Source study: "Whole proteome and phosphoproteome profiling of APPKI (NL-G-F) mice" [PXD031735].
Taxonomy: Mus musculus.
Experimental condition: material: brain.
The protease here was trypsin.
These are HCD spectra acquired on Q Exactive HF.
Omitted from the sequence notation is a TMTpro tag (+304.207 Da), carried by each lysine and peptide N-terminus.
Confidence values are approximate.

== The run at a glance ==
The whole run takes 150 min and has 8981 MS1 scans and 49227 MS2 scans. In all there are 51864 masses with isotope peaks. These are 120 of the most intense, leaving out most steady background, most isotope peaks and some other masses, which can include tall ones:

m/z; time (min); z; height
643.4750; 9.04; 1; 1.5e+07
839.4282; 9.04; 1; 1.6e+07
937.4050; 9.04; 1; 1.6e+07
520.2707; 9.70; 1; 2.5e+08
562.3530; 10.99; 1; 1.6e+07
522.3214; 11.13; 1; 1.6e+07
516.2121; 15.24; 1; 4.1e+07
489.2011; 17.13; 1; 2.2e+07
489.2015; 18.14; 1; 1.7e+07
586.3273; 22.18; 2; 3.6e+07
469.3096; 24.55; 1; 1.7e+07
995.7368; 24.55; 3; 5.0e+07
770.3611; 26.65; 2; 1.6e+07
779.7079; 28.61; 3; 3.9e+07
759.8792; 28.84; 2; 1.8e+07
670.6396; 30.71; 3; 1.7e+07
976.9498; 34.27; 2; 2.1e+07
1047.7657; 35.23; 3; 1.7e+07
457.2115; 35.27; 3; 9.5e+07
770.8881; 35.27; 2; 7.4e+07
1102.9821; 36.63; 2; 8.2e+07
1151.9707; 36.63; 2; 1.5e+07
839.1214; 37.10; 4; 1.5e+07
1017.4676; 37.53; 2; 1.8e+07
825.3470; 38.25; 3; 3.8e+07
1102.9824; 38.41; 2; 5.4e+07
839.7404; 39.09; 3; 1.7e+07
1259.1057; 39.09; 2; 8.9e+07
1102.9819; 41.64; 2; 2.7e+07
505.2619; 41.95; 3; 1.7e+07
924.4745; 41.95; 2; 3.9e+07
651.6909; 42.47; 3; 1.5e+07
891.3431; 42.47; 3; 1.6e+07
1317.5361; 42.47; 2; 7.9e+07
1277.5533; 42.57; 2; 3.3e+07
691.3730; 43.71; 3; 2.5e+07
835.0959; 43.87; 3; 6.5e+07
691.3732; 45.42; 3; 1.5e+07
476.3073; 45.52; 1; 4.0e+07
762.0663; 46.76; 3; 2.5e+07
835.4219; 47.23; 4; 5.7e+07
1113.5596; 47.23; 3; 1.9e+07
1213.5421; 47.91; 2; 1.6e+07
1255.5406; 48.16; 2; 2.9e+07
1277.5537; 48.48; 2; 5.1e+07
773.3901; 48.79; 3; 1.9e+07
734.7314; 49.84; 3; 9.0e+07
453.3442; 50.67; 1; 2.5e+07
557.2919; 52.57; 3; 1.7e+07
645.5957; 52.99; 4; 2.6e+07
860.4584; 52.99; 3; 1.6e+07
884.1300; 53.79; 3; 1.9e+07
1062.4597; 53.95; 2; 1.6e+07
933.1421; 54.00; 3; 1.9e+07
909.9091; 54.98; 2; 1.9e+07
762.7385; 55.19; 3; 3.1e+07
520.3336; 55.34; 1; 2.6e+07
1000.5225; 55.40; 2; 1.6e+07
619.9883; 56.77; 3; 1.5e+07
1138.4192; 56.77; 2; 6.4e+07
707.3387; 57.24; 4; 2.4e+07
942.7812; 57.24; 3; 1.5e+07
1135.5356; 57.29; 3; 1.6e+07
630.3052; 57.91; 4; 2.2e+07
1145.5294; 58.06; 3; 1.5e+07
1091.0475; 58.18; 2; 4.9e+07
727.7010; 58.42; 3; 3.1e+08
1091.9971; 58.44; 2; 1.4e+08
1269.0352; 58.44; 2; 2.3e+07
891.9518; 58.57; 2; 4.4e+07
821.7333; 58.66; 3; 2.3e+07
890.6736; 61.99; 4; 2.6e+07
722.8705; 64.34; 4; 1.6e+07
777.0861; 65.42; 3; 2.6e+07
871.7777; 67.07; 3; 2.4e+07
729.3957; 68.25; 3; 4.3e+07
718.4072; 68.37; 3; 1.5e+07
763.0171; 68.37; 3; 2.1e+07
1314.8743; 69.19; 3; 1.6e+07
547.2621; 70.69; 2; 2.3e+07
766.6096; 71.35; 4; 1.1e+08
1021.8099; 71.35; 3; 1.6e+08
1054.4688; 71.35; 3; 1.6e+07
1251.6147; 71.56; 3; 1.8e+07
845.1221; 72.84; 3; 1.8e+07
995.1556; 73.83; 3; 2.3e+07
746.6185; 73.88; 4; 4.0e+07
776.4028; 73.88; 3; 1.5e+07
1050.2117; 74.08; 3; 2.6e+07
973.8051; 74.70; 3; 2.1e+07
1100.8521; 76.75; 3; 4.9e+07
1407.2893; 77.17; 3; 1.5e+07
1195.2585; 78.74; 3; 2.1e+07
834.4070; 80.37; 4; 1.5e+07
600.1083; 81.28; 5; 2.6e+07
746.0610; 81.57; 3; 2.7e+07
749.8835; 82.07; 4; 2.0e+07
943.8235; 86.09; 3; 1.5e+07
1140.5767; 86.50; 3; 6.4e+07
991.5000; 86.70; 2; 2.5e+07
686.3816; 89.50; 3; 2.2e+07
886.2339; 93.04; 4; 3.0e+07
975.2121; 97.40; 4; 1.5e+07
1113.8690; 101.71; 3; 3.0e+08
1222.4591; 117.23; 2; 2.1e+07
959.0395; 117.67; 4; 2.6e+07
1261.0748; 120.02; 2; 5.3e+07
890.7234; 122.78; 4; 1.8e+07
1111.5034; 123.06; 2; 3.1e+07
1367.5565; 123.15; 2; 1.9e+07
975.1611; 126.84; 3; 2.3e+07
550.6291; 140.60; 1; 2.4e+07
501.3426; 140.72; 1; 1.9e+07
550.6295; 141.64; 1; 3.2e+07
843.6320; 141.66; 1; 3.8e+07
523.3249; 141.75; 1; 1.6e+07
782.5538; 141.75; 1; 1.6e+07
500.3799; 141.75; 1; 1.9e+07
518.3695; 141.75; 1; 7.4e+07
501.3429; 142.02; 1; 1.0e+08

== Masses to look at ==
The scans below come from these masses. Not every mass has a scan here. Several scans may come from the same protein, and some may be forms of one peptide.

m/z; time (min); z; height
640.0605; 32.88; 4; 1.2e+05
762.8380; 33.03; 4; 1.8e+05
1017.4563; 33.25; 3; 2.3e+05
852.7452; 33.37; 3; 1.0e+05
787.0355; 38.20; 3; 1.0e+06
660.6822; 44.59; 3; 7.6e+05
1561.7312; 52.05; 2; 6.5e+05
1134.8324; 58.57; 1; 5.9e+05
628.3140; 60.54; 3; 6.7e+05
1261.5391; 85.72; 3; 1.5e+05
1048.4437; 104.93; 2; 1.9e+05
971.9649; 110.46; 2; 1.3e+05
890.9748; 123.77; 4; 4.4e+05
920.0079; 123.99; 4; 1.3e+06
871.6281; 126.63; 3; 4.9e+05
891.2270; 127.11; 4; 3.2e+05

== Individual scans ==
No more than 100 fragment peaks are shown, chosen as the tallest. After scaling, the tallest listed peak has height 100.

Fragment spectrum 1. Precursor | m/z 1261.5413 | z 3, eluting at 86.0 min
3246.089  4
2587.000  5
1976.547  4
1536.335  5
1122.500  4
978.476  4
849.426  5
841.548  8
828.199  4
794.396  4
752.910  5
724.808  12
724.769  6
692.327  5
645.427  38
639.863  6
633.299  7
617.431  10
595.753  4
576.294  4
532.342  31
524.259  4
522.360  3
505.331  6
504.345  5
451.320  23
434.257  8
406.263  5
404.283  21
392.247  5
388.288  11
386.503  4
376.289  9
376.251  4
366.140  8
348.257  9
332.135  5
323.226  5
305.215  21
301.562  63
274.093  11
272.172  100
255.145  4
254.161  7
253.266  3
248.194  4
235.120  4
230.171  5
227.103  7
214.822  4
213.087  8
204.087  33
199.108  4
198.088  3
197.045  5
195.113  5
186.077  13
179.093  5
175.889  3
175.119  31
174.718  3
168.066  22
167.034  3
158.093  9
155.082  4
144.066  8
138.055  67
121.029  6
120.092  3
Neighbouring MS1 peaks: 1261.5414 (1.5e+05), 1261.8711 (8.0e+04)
Peak identities: 175.119 [y1 +R], 272.172 [y2 +P], 524.259 [y4 +HD], 404.283 [b1 +V], 532.342 [b2 +Q], 645.427 [b3 +I], 841.548 [b5 +PV], 158.093 [y1-17], 254.161 [y2-18], 255.145 [y2-17], 376.289 [a1], 504.345 [a2], 617.431 [a3], 305.215 [cleaved tag]
Suggested sequence: VQIPVS[+79.9663]HPDPEPVSDNEDDS[+79.9663]YDEEVHDPR via the M+2 peak (0.40); or VQIPVS[+79.9663]HPDPEPVS[+79.9663]DNEDDSYDEEVHDPR via the M+2 peak (0.25); or VQIPVS[+79.9663]HPDPEPVSDNEDDSY[+79.9663]DEEVHDPR via the M+2 peak (0.05); or VQIPVSHPDPEPVSDNEDDS[+79.9663]Y[+79.9663]DEEVHDPR via the M+2 peak (0.05)
From: Tight junction protein 1 (Tjp1, P39447), if the peptide is right

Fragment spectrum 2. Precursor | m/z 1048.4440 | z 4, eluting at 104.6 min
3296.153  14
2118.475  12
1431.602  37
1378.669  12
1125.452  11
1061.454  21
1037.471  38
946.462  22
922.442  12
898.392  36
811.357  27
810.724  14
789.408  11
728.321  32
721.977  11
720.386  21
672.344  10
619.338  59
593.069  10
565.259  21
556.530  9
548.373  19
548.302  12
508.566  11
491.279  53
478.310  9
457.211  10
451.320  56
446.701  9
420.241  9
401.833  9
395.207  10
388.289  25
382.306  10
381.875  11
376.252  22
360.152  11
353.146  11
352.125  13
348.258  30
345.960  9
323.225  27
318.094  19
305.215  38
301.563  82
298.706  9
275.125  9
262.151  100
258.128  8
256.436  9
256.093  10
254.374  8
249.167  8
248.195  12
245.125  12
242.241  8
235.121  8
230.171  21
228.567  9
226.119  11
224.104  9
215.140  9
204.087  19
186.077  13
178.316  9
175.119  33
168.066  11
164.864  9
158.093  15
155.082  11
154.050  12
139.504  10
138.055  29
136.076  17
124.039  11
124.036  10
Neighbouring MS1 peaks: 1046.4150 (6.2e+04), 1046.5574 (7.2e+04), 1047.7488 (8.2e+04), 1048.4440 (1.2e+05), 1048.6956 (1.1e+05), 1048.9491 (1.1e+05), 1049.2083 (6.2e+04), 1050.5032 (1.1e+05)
Peak identities: 175.119 [y1 +R], 262.151 [y2 +S], 565.259 [y5 +STD], 728.321 [y6 +Y], 1125.452 [y9 +YSM[+15.9949]], 376.252 [b1 +A], 491.279 [b2 +D], 548.302 [b3 +G], 619.338 [b4 +A], 720.386 [b5 +T], 922.442 [b7 +SD], 1037.471 [b8 +D], 1378.669 [b11 +LDL], 158.093 [y1-17], 245.125 [y2-17], 360.152 [y3-17], 811.357 [y7-64], 898.392 [y8-64], 1061.454 [y9-64], 1431.602 [y13-64], 789.408 [b6-18], 348.258 [a1], 226.119 [internal APG], 318.094 [internal SDD], 352.125 [internal LS[+79.9663]A], 136.076 [imm Y], 305.215 [cleaved tag]
Suggested sequence: ADGATSDDLDLHDDRLS[+79.9663]YLS[+79.9663]APGSEYSM[+15.9949]YSTDSR (0.20); or ADGATSDDLDLHDDRLSYLS[+79.9663]APGS[+79.9663]EYSM[+15.9949]YSTDSR (0.20); or ADGATSDDLDLHDDRLS[+79.9663]YLSAPGS[+79.9663]EYSM[+15.9949]YSTDSR (0.15); or ADGATSDDLDLHDDRLSY[+79.9663]LSAPGS[+79.9663]EYSM[+15.9949]YSTDSR (0.10)
From: Tight junction protein 1 (Tjp1, P39447), if the peptide is right

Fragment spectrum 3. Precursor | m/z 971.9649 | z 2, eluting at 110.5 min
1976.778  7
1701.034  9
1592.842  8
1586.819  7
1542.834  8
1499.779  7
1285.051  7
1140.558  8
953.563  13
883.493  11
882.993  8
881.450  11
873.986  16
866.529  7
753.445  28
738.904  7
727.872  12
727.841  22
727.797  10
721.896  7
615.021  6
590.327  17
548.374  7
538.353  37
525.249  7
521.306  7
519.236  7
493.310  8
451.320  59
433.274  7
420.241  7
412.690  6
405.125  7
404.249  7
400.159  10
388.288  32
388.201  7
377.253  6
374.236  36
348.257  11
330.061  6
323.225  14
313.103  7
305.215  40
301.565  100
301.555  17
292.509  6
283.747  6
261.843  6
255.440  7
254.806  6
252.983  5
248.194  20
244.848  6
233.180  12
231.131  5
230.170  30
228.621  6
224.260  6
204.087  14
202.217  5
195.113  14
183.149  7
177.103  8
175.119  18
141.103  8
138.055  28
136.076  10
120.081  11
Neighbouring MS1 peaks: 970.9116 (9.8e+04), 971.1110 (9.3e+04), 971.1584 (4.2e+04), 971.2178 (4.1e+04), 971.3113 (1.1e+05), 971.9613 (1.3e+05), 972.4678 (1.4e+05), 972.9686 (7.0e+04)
Peak identities: 451.320 [y1 +K], 538.353 [y2 +S], 753.445 [y4 +SQ], 866.529 [y5 +I], 953.563 [y6 +S], 521.306 [b2-98], 120.081 [imm F], 305.215 [cleaved tag]
Suggested sequence: S[+79.9663]FS[+79.9663]GFSISQSK (0.98)
From: Isoform 12 of Potassium voltage-gated channel subfamily KQT member 2 (Kcnq2, Q9Z351-12) (or a close relative)

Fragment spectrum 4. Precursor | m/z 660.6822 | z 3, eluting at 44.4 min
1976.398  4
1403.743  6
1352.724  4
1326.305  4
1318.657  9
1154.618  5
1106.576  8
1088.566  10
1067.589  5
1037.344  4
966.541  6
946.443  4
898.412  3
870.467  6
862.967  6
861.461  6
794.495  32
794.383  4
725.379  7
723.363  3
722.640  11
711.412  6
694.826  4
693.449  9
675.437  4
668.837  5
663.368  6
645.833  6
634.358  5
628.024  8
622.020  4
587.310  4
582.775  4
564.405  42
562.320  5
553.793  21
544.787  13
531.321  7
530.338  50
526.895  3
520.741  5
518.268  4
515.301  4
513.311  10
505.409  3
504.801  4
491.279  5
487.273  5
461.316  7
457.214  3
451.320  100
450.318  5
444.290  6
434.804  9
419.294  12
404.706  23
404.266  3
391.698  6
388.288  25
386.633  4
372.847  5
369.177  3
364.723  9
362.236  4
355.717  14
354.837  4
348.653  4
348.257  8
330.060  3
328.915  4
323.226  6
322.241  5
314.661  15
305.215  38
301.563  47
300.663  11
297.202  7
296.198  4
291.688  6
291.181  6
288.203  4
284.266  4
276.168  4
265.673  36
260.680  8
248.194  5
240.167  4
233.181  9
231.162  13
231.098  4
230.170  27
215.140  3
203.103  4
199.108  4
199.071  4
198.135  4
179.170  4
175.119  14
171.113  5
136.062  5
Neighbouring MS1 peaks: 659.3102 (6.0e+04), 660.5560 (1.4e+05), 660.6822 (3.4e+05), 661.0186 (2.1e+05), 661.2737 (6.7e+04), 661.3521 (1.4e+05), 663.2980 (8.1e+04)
Peak identities: 451.320 [y1 +K], 564.405 [y2 +L], 693.449 [y3 +E], 794.495 [y4 +T], 966.541 [y6 +GD], 1067.589 [y7 +T], 1154.618 [y8 +S], 1352.724 [y10 +PT], 461.316 [b1 +R], 231.162 [b1^2], 314.661 [b2^2 +S[+79.9663]], 675.437 [y3-18], 530.338 [b2-98], 265.673 [b2-98^2], 364.723 [b4-98^2], 404.706 [b4-18^2], 487.273 [b7-98^2], 1088.566 [b8-98], 544.787 [b8-98^2], 1318.657 [b10-98], 628.024 [parent-98^3], 171.113 [internal PT-28], 199.108 [internal PT], 203.103 [internal TE-28], 231.098 [internal TE], 305.215 [cleaved tag]
Suggested sequence: RS[+79.9663]PTSTGDTELK (0.99)
From: MAP/microtubule affinity-regulating kinase 4 (Mark4, Q8CIP4)

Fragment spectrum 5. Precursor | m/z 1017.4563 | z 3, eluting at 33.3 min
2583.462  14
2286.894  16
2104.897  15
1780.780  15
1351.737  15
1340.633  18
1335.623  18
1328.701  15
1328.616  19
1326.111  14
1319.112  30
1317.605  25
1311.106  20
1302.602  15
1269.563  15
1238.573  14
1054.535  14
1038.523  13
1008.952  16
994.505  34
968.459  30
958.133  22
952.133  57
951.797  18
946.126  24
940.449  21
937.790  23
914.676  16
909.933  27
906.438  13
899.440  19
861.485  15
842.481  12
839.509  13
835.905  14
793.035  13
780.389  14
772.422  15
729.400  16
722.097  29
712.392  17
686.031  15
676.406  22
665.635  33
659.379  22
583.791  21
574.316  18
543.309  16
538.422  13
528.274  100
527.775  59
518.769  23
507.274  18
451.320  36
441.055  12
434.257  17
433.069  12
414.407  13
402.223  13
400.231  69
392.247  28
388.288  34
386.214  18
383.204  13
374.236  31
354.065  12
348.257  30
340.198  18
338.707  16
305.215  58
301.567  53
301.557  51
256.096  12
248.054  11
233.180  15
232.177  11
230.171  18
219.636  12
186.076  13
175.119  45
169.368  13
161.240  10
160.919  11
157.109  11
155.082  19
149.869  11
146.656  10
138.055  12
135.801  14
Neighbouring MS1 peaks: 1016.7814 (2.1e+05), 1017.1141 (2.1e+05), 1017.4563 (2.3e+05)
Peak identities: 175.119 [y1 +R], 400.231 [y4 +PGA], 386.214 [y8^2], 1054.535 [y11 +PGE], 527.775 [y11^2], 392.247 [b1 +S], 676.406 [b3 +QR], 338.707 [b3^2], 157.109 [y1-18], 383.204 [y4-17], 659.379 [b3-17], 842.481 [b5-98], 305.215 [cleaved tag], 528.274 [y11^2 iso1]
Suggested sequence: SQRPS[+79.9663]LEEES[+79.9663]EEEPGEGGTRPGAR via the M+2 peak (0.85)
From: Protein phosphatase 1 regulatory subunit 3E (Ppp1r3e, Q8BRJ4)

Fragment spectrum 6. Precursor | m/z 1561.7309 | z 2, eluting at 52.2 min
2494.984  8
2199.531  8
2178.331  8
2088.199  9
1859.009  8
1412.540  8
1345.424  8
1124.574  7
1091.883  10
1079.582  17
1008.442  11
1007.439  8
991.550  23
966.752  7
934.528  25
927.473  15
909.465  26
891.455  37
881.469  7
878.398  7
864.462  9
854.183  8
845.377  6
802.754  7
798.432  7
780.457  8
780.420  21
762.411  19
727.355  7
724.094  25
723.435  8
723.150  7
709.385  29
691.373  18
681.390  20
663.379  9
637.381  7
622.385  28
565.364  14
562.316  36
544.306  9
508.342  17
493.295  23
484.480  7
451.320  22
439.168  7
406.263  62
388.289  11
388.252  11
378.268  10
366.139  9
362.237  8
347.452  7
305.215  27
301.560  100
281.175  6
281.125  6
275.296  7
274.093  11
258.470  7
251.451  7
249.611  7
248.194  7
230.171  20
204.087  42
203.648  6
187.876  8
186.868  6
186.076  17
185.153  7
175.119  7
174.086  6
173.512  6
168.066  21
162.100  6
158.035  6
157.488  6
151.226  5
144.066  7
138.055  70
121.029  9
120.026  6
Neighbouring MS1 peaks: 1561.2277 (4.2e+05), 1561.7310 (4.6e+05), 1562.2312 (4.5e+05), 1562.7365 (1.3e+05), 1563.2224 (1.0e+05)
Peak identities: 451.320 [y1 +K], 508.342 [y2 +G], 565.364 [y3 +G], 622.385 [y4 +G], 723.435 [y5 +T], 780.457 [y6 +G], 934.528 [y8 +PG], 991.550 [y9 +G], 406.263 [b1 +T], 493.295 [b2 +S], 878.398 [b5 +S[+79.9663]FA], 1007.439 [b6 +E], 562.316 [b3-98], 709.385 [b4-98], 780.420 [b5-98], 909.465 [b6-98], 378.268 [a1], 305.215 [cleaved tag], 1008.442 [b6 iso1]
Suggested sequence: TSS[+79.9663]FAEPGGGGGGGGGGPGGSASGPGGTGGGK via the M+1 peak (0.85)
From: Glycogen synthase kinase-3 alpha (Gsk3a, Q2NL51)

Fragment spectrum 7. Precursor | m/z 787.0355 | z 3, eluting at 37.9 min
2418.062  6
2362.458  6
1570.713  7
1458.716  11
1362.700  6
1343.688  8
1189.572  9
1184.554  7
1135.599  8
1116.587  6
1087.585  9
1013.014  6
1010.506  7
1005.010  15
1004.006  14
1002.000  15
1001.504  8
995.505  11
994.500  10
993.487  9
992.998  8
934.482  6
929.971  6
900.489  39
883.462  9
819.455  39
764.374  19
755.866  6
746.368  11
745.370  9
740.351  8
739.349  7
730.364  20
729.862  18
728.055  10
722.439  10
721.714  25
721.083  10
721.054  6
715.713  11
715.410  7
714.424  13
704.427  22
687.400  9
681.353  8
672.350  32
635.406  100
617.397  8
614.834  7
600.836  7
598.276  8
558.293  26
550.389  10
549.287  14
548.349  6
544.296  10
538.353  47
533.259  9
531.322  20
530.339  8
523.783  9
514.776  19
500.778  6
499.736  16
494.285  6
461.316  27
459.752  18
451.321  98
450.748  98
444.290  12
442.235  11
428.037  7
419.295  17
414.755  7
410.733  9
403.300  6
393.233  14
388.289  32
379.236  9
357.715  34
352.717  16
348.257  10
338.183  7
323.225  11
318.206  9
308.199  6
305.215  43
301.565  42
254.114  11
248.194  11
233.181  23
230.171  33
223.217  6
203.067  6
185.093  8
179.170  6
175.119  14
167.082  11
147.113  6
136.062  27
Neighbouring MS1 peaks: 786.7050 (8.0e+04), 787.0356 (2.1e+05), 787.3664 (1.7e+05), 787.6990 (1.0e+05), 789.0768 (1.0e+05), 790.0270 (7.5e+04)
Peak identities: 451.321 [y1 +K], 538.353 [y2 +S], 635.406 [y3 +P], 318.206 [y3^2], 461.316 [b1 +R], 548.349 [b2 +S], 499.736 [b6^2], 617.397 [y3-18], 704.427 [y4-98], 352.717 [y4-98^2], 819.455 [y5-98], 934.482 [y6-98], 530.339 [b2-18], 531.322 [b2-17], 714.424 [b4-98], 357.715 [b4-98^2], 393.233 [b5-98^2], 900.489 [b6-98], 450.748 [b6-98^2], 514.776 [b7-98^2], 558.293 [b8-98^2], 598.276 [b8-18^2], 614.834 [b9-98^2], 1343.688 [b10-98], 672.350 [b10-98^2], 1458.716 [b11-98], 729.862 [b11-98^2], 167.082 [internal SP-18], 185.093 [internal SP], 305.215 [cleaved tag], 730.364 [b11-98^2 iso1]
Suggested sequence: RSPS[+79.9663]ADQSLDDS[+79.9663]PSK via the M+1 peak (0.99)
From: Isoform 12 of Potassium voltage-gated channel subfamily KQT member 2 (Kcnq2, Q9Z351-12) (or a close relative)

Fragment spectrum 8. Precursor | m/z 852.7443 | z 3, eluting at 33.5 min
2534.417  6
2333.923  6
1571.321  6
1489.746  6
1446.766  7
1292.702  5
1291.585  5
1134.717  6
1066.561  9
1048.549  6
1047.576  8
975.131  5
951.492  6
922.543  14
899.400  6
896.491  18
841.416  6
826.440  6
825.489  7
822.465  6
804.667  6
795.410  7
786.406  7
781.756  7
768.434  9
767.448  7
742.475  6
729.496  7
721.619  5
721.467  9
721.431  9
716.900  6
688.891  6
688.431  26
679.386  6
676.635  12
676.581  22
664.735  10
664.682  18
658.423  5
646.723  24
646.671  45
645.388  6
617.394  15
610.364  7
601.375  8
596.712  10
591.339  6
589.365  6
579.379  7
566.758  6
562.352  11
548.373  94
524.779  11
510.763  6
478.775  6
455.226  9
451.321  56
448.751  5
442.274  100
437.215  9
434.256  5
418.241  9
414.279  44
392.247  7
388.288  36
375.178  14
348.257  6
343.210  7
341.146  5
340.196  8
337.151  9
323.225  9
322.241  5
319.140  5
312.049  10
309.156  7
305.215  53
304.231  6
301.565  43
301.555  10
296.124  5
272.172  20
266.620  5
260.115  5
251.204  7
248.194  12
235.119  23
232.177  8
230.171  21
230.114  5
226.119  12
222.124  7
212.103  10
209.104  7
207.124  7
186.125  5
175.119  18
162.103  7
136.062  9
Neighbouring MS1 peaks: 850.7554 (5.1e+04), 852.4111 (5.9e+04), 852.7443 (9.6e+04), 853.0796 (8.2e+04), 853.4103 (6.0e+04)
Peak identities: 451.321 [y1 +K], 548.373 [y2 +P], 786.406 [y4 +AS[+79.9663]], 510.763 [y6^2 +PH], 442.274 [b1 +H], 610.364 [b3 +PA], 768.434 [b5 +SA], 896.491 [b6 +Q], 448.751 [b6^2], 617.394 [y3-98], 688.431 [y4-98], 825.489 [y5-98], 922.543 [y6-98], 679.386 [b4-18], 340.196 [b4-18^2], 1066.561 [b8-18], 414.279 [a1], 212.103 [internal ASA-18], 230.114 [internal ASA], 455.226 [internal PASAQ], 305.215 [cleaved tag]
Suggested sequence: HPASAQSTPSST[+79.9663]PHAS[+79.9663]PK (0.50); or HPASAQST[+79.9663]PSSTPHAS[+79.9663]PK (0.20); or HPASAQSTPSS[+79.9663]TPHAS[+79.9663]PK (0.10); or HPASAQS[+79.9663]TPSSTPHAS[+79.9663]PK (0.05)
From: Putative monooxygenase p33MONOX (P33monox, Q9DBN4)

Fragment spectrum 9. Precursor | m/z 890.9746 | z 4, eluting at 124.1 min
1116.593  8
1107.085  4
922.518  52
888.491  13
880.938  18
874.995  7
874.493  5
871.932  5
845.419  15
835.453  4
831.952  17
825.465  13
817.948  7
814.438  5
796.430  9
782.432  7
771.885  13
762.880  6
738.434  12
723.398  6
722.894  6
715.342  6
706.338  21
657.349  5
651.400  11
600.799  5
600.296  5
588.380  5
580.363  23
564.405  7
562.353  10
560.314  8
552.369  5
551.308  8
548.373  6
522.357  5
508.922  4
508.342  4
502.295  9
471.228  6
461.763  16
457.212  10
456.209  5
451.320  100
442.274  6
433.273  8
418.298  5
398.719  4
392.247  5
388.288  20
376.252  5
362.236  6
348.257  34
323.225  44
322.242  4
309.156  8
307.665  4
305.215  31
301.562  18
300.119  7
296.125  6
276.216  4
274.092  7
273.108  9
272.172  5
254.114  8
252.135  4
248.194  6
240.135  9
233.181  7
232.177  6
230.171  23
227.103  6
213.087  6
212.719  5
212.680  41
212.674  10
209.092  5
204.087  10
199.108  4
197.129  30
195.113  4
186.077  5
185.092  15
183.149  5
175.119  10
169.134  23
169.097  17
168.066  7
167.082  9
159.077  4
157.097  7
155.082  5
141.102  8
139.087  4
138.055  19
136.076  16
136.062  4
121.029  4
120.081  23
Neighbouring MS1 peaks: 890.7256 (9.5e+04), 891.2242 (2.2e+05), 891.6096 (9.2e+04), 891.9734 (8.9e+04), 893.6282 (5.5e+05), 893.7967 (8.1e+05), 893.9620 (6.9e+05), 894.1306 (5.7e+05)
Peak identities: 451.320 [y1 +K], 580.363 [y2 +E], 651.400 [y3 +A], 738.434 [y4 +S], 825.465 [y5 +S], 922.518 [y6 +P], 461.763 [y6^2], 600.296 [b8^2], 715.342 [b10^2 +ET], 771.885 [b11^2 +L], 845.419 [b12^2 +F], 880.938 [b13^2 +A], 562.353 [y2-18], 835.453 [y14-17^2], 551.308 [b8-98^2], 706.338 [b10-18^2], 722.894 [b11-98^2], 762.880 [b11-18^2], 796.430 [b12-98^2], 831.952 [b13-98^2], 871.932 [b13-18^2], 888.491 [b14-98^2], 240.135 [internal PAA], 456.209 [internal PAASE], 120.081 [imm F], 305.215 [cleaved tag], 600.799 [b8^2 iso1], 723.398 [b11-98^2 iso1]
Suggested sequence: RRGSGS[+79.9663]VDETLFALPAASEPVIPSSAEK via the M+1 peak (0.60); or RRGS[+79.9663]GSVDETLFALPAASEPVIPSSAEK via the M+1 peak (0.15); or RRGSGSVDET[+79.9663]LFALPAASEPVIPSSAEK via the M+1 peak (0.15)
From: Reticulon-4 (Rtn4, Q99P72)

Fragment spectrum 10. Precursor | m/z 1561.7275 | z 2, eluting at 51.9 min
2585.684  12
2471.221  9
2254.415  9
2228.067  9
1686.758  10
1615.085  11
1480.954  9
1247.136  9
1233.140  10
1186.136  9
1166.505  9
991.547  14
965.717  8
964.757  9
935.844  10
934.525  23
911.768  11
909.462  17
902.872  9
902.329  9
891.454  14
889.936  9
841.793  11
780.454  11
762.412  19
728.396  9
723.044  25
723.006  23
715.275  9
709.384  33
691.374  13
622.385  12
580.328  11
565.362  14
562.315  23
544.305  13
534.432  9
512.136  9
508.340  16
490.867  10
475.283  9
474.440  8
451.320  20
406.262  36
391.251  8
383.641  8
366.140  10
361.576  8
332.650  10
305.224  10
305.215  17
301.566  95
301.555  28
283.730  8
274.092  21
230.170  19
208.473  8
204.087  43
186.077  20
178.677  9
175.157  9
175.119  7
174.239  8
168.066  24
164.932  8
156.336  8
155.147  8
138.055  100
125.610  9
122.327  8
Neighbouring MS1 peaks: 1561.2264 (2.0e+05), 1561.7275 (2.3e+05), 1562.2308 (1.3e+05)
Peak identities: 451.320 [y1 +K], 508.340 [y2 +G], 565.362 [y3 +G], 622.385 [y4 +G], 780.454 [y6 +GT], 934.525 [y8 +PG], 991.547 [y9 +G], 406.262 [b1 +T], 475.283 [b2-18], 562.315 [b3-98], 709.384 [b4-98], 909.462 [b6-98], 305.215 [cleaved tag]
Suggested sequence: TSS[+79.9663]FAEPGGGGGGGGGGPGGSASGPGGTGGGK via the M+1 peak (0.45); or TS[+79.9663]SFAEPGGGGGGGGGGPGGSASGPGGTGGGK via the M+1 peak (0.30)
From: Glycogen synthase kinase-3 alpha (Gsk3a, Q2NL51), if the peptide is right

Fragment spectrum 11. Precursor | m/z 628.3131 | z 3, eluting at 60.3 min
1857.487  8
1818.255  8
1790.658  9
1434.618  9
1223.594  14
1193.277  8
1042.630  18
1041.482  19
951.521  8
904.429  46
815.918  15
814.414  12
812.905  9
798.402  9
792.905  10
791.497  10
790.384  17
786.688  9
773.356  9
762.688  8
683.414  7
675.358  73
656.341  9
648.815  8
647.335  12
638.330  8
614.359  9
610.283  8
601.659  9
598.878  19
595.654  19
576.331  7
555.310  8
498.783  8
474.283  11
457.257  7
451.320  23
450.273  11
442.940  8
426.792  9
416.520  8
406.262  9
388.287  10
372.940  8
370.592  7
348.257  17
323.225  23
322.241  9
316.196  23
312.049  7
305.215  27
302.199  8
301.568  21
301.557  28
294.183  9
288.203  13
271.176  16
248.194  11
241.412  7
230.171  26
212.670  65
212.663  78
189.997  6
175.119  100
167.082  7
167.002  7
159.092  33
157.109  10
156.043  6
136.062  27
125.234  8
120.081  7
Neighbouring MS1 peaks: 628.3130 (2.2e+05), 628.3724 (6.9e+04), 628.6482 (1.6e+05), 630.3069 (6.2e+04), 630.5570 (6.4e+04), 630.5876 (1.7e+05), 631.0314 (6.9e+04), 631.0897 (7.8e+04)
Peak identities: 175.119 [y1 +R], 288.203 [y2 +I], 474.283 [y3 +W], 675.358 [y5 +NS], 790.384 [y6 +D], 904.429 [y7 +N], 1041.482 [y8 +H], 157.109 [y1-18], 271.176 [y2-17], 457.257 [y3-17], 773.356 [y6-17], 1223.594 [y10-98], 316.196 [b3-98^2], 656.341 [b9-98^2], 595.654 [parent-98^3], 159.092 [imm W], 305.215 [cleaved tag]
Suggested sequence: RTS[+79.9663]LHNDNSWIR (0.75); or RT[+79.9663]SLHNDNSWIR (0.20)
From: LIM domain only 7 (Lmo7, A0AAQ4VMW3)

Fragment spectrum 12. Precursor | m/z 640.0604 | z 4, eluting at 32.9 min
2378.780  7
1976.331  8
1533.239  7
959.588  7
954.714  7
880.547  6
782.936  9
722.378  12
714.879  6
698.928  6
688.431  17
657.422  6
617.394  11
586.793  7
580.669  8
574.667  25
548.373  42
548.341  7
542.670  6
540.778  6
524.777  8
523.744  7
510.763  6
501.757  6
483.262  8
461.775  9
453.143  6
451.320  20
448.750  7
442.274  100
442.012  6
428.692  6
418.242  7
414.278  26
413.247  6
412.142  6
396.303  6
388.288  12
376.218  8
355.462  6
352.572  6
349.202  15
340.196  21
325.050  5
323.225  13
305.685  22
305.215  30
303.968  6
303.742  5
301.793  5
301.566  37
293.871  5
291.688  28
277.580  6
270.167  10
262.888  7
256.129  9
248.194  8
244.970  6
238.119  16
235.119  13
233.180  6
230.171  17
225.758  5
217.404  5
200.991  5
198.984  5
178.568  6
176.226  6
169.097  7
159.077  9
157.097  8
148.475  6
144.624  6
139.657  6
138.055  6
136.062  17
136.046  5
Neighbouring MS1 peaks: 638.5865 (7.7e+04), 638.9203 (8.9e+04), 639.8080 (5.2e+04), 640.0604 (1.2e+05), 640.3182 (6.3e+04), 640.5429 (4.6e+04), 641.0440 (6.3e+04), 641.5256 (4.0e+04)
Peak identities: 451.320 [y1 +K], 548.373 [y2 +P], 510.763 [y6^2], 442.274 [b1 +H], 270.167 [b2^2 +P], 305.685 [b3^2 +A], 349.202 [b4^2 +S], 448.750 [b6^2 +AQ], 617.394 [y3-98], 688.431 [y4-98], 413.247 [y5-98^2], 461.775 [y6-98^2], 501.757 [y6-18^2], 340.196 [b4-18^2], 483.262 [b7-98^2], 414.278 [a1], 238.119 [internal PAS-18], 256.129 [internal PAS], 305.215 [cleaved tag]
Suggested sequence: HPASAQS[+79.9663]TPSSTPHAS[+79.9663]PK via the M+1 peak (0.40); or HPASAQSTPSST[+79.9663]PHAS[+79.9663]PK via the M+1 peak (0.25); or HPASAQST[+79.9663]PSSTPHAS[+79.9663]PK via the M+1 peak (0.15); or HPAS[+79.9663]AQSTPSSTPHAS[+79.9663]PK via the M+1 peak (0.05)
From: Putative monooxygenase p33MONOX (P33monox, Q9DBN4)

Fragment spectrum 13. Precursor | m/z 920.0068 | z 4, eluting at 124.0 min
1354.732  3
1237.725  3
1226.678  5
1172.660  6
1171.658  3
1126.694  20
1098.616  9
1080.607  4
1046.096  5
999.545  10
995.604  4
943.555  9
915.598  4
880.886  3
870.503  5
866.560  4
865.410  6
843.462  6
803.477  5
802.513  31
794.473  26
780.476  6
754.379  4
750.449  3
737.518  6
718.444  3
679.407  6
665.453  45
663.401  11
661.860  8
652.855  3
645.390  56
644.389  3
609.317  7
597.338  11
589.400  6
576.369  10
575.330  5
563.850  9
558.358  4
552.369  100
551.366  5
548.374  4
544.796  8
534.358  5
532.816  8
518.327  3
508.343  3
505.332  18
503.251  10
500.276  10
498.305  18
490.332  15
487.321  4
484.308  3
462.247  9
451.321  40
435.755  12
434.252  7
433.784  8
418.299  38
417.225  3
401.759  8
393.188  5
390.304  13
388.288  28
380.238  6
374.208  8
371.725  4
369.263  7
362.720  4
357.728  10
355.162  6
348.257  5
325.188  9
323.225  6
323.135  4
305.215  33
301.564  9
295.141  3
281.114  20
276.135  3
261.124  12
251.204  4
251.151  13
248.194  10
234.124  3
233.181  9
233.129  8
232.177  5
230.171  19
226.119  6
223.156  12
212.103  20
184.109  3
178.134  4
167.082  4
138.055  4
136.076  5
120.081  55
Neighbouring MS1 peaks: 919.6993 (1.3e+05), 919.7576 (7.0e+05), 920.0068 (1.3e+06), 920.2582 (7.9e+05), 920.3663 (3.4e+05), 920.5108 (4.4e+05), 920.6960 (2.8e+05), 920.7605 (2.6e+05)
Peak identities: 451.321 [y1 +K], 552.369 [y2 +T], 665.453 [y3 +I], 802.513 [y4 +H], 401.759 [y4^2], 915.598 [y5 +L], 1126.694 [y7 +PN], 563.850 [y7^2], 418.299 [b1 +L], 505.332 [b2 +S], 576.369 [b3 +A], 843.462 [b10^2], 534.358 [y2-18], 1237.725 [y8-17], 487.321 [b2-18], 558.358 [b3-18], 645.390 [b4-98], 870.503 [b6-98], 999.545 [b7-98], 1098.616 [b8-98], 794.473 [b10-98^2], 1226.678 [b17-98^2], 390.304 [a1], 548.374 [a3], 184.109 [internal PN-28], 212.103 [internal PN], 223.156 [internal LH-28], 226.119 [internal PQ], 233.129 [internal PY-28], 251.151 [internal LH], 261.124 [internal PY], 276.135 [internal FQ], 325.188 [internal PNL], 355.162 [internal PQE], 374.208 [internal PYL], 462.247 [internal PNLH], 490.332 [internal GK], 503.251 [internal PYLE], 575.330 [internal PNLHI], 589.400 [internal VGK], 718.444 [internal EVGK], 750.449 [internal GKPY], 943.555 [internal PQEVGK], 120.081 [imm F], 136.076 [imm Y], 305.215 [cleaved tag]
Suggested sequence: LSAS[+79.9663]PQEVGKPYLESFQPNLHITK via the M+1 peak (0.99)
From: Reticulon-4 (Rtn4, Q99P72)

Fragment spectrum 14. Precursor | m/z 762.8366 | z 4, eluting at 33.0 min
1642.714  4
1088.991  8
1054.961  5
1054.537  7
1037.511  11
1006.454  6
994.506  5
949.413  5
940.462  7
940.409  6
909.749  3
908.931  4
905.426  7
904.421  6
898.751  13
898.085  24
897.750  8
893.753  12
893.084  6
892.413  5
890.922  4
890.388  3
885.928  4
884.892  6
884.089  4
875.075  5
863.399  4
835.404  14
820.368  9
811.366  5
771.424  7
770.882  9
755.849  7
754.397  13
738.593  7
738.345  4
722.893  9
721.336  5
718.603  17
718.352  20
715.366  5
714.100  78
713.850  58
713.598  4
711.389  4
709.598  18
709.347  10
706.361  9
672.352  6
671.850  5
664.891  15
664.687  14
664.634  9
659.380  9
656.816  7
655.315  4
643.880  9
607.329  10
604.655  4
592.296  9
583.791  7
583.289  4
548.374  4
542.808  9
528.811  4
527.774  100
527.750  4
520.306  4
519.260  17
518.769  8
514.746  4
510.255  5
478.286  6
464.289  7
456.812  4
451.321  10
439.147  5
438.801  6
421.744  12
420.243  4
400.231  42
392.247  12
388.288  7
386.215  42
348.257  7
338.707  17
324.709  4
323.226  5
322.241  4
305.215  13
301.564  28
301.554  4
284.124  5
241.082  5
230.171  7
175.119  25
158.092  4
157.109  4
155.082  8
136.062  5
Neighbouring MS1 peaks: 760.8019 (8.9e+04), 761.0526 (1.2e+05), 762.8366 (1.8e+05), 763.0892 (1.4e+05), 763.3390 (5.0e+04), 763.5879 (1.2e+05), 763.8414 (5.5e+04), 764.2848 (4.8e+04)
Peak identities: 175.119 [y1 +R], 400.231 [y4 +PGA], 771.424 [y8], 386.215 [y8^2], 1054.537 [y11 +PGE], 527.774 [y11^2], 592.296 [y12^2 +E], 656.816 [y13^2 +E], 721.336 [y14^2 +E], 392.247 [b1 +S], 520.306 [b2 +Q], 338.707 [b3^2 +R], 940.462 [b5 +PS[+79.9663]], 157.109 [y1-18], 158.092 [y1-17], 754.397 [y8-17], 1037.511 [y11-17], 519.260 [y11-17^2], 755.849 [y15-98^2], 820.368 [y16-98^2], 884.892 [y17-98^2], 949.413 [y18-98^2], 659.380 [b3-17], 421.744 [b5-98^2], 478.286 [b6-98^2], 542.808 [b7-98^2], 607.329 [b8-98^2], 671.850 [b9-98^2], 738.345 [parent-98^4], 155.082 [internal PG], 284.124 [internal EPG], 305.215 [cleaved tag], 672.352 [b9-98^2 iso1], 738.593 [parent-98^4 iso1]
Suggested sequence: SQRPS[+79.9663]LEEES[+79.9663]EEEPGEGGTRPGAR (0.99)
From: Protein phosphatase 1 regulatory subunit 3E (Ppp1r3e, Q8BRJ4)

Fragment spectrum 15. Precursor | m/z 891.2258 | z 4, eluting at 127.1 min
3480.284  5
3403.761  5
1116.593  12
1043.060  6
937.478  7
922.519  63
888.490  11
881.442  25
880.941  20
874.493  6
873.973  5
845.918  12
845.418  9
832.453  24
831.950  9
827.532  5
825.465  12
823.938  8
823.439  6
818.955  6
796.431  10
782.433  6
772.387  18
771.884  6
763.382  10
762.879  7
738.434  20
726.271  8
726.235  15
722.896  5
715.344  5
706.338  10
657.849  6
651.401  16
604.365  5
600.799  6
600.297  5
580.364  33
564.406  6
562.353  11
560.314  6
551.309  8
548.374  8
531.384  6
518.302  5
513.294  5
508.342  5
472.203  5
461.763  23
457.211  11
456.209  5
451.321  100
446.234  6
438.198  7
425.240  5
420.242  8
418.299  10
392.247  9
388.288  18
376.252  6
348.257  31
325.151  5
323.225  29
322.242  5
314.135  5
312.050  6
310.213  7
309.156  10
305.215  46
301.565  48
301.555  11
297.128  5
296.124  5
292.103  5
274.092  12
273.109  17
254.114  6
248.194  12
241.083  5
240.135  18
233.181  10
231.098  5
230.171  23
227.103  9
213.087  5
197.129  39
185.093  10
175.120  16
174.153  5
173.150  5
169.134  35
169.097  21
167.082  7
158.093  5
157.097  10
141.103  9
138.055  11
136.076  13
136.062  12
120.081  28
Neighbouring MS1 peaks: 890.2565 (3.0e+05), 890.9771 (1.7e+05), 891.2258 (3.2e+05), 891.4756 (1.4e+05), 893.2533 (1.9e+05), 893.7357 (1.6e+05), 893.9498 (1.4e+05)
Peak identities: 451.321 [y1 +K], 580.364 [y2 +E], 651.401 [y3 +A], 738.434 [y4 +S], 825.465 [y5 +S], 922.519 [y6 +P], 461.763 [y6^2], 518.302 [y7^2 +I], 600.297 [b8^2], 715.344 [b10^2 +ET], 771.884 [b11^2 +L], 845.418 [b12^2 +F], 880.941 [b13^2 +A], 937.478 [b14^2 +L], 562.353 [y2-18], 551.309 [b8-98^2], 706.338 [b10-18^2], 722.896 [b11-98^2], 762.879 [b11-18^2], 796.431 [b12-98^2], 831.950 [b13-98^2], 888.490 [b14-98^2], 240.135 [internal PAA], 296.124 [internal SEP-18], 310.213 [internal PVI], 314.135 [internal SEP], 456.209 [internal PAASE], 472.203 [internal PSSAE], 120.081 [imm F], 305.215 [cleaved tag], 600.799 [b8^2 iso1], 763.382 [b11-18^2 iso1], 772.387 [b11^2 iso1], 832.453 [b13-98^2 iso1], 845.918 [b12^2 iso1], 881.442 [b13^2 iso1]
Suggested sequence: RRGSGS[+79.9663]VDETLFALPAASEPVIPSSAEK via the M+2 peak (0.50); or RRGS[+79.9663]GSVDETLFALPAASEPVIPSSAEK via the M+2 peak (0.35); or RRGSGSVDET[+79.9663]LFALPAASEPVIPSSAEK via the M+2 peak (0.05)
From: Reticulon-4 (Rtn4, Q99P72)

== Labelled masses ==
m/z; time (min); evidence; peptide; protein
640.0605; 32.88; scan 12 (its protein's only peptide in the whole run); HPASAQS[+79.9663]TPSSTPHAS[+79.9663]PK via the M+1 peak (site uncertain); P33monox (rests on one peptide)
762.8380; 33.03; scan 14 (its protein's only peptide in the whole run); SQRPS[+79.9663]LEEES[+79.9663]EEEPGEGGTRPGAR; Ppp1r3e (rests on one peptide)
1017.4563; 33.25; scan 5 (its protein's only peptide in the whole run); SQRPS[+79.9663]LEEES[+79.9663]EEEPGEGGTRPGAR via the M+2 peak; Ppp1r3e (rests on one peptide)
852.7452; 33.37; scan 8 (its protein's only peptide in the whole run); HPASAQSTPSST[+79.9663]PHAS[+79.9663]PK (site uncertain); P33monox (rests on one peptide)
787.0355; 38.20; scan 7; RSPS[+79.9663]ADQSLDDS[+79.9663]PSK via the M+1 peak; Kcnq2 (or a close relative)
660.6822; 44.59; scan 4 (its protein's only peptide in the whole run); RS[+79.9663]PTSTGDTELK; Mark4 (rests on one peptide)
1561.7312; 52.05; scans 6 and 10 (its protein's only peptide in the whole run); TSS[+79.9663]FAEPGGGGGGGGGGPGGSASGPGGTGGGK via the M+1 peak; Gsk3a (rests on one peptide)
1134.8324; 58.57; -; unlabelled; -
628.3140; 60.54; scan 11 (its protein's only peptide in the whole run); RTS[+79.9663]LHNDNSWIR (site uncertain); Lmo7 (rests on one peptide)
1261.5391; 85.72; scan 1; VQIPVS[+79.9663]HPDPEPVSDNEDDS[+79.9663]YDEEVHDPR via the M+2 peak (only a guess); Tjp1, if the peptide is right
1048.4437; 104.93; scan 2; ADGATSDDLDLHDDRLS[+79.9663]YLS[+79.9663]APGSEYSM[+15.9949]YSTDSR (only a guess); Tjp1, if the peptide is right
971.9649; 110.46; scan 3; S[+79.9663]FS[+79.9663]GFSISQSK; Kcnq2 (or a close relative)
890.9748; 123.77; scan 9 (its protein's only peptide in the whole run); RRGSGS[+79.9663]VDETLFALPAASEPVIPSSAEK via the M+1 peak (site uncertain); Rtn4 (rests on one peptide)
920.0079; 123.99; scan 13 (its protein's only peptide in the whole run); LSAS[+79.9663]PQEVGKPYLESFQPNLHITK via the M+1 peak; Rtn4 (rests on one peptide)
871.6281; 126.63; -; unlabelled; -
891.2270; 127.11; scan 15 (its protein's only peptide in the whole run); RRGSGS[+79.9663]VDETLFALPAASEPVIPSSAEK via the M+2 peak (site uncertain); Rtn4 (rests on one peptide)

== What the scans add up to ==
- Scans 3 and 7: 2 peptides of Isoform 12 of Potassium voltage-gated channel subfamily KQT member 2 (Kcnq2, Q9Z351-12). These scans cover residues 465-479 and 799-809 of its 870 residues. Each could also come from a close relative.
- Scans 9, 13 and 15: 2 peptides of Reticulon-4 (Rtn4, Q99P72). These scans cover residues 162-189 and 765-788 of its 1162 residues.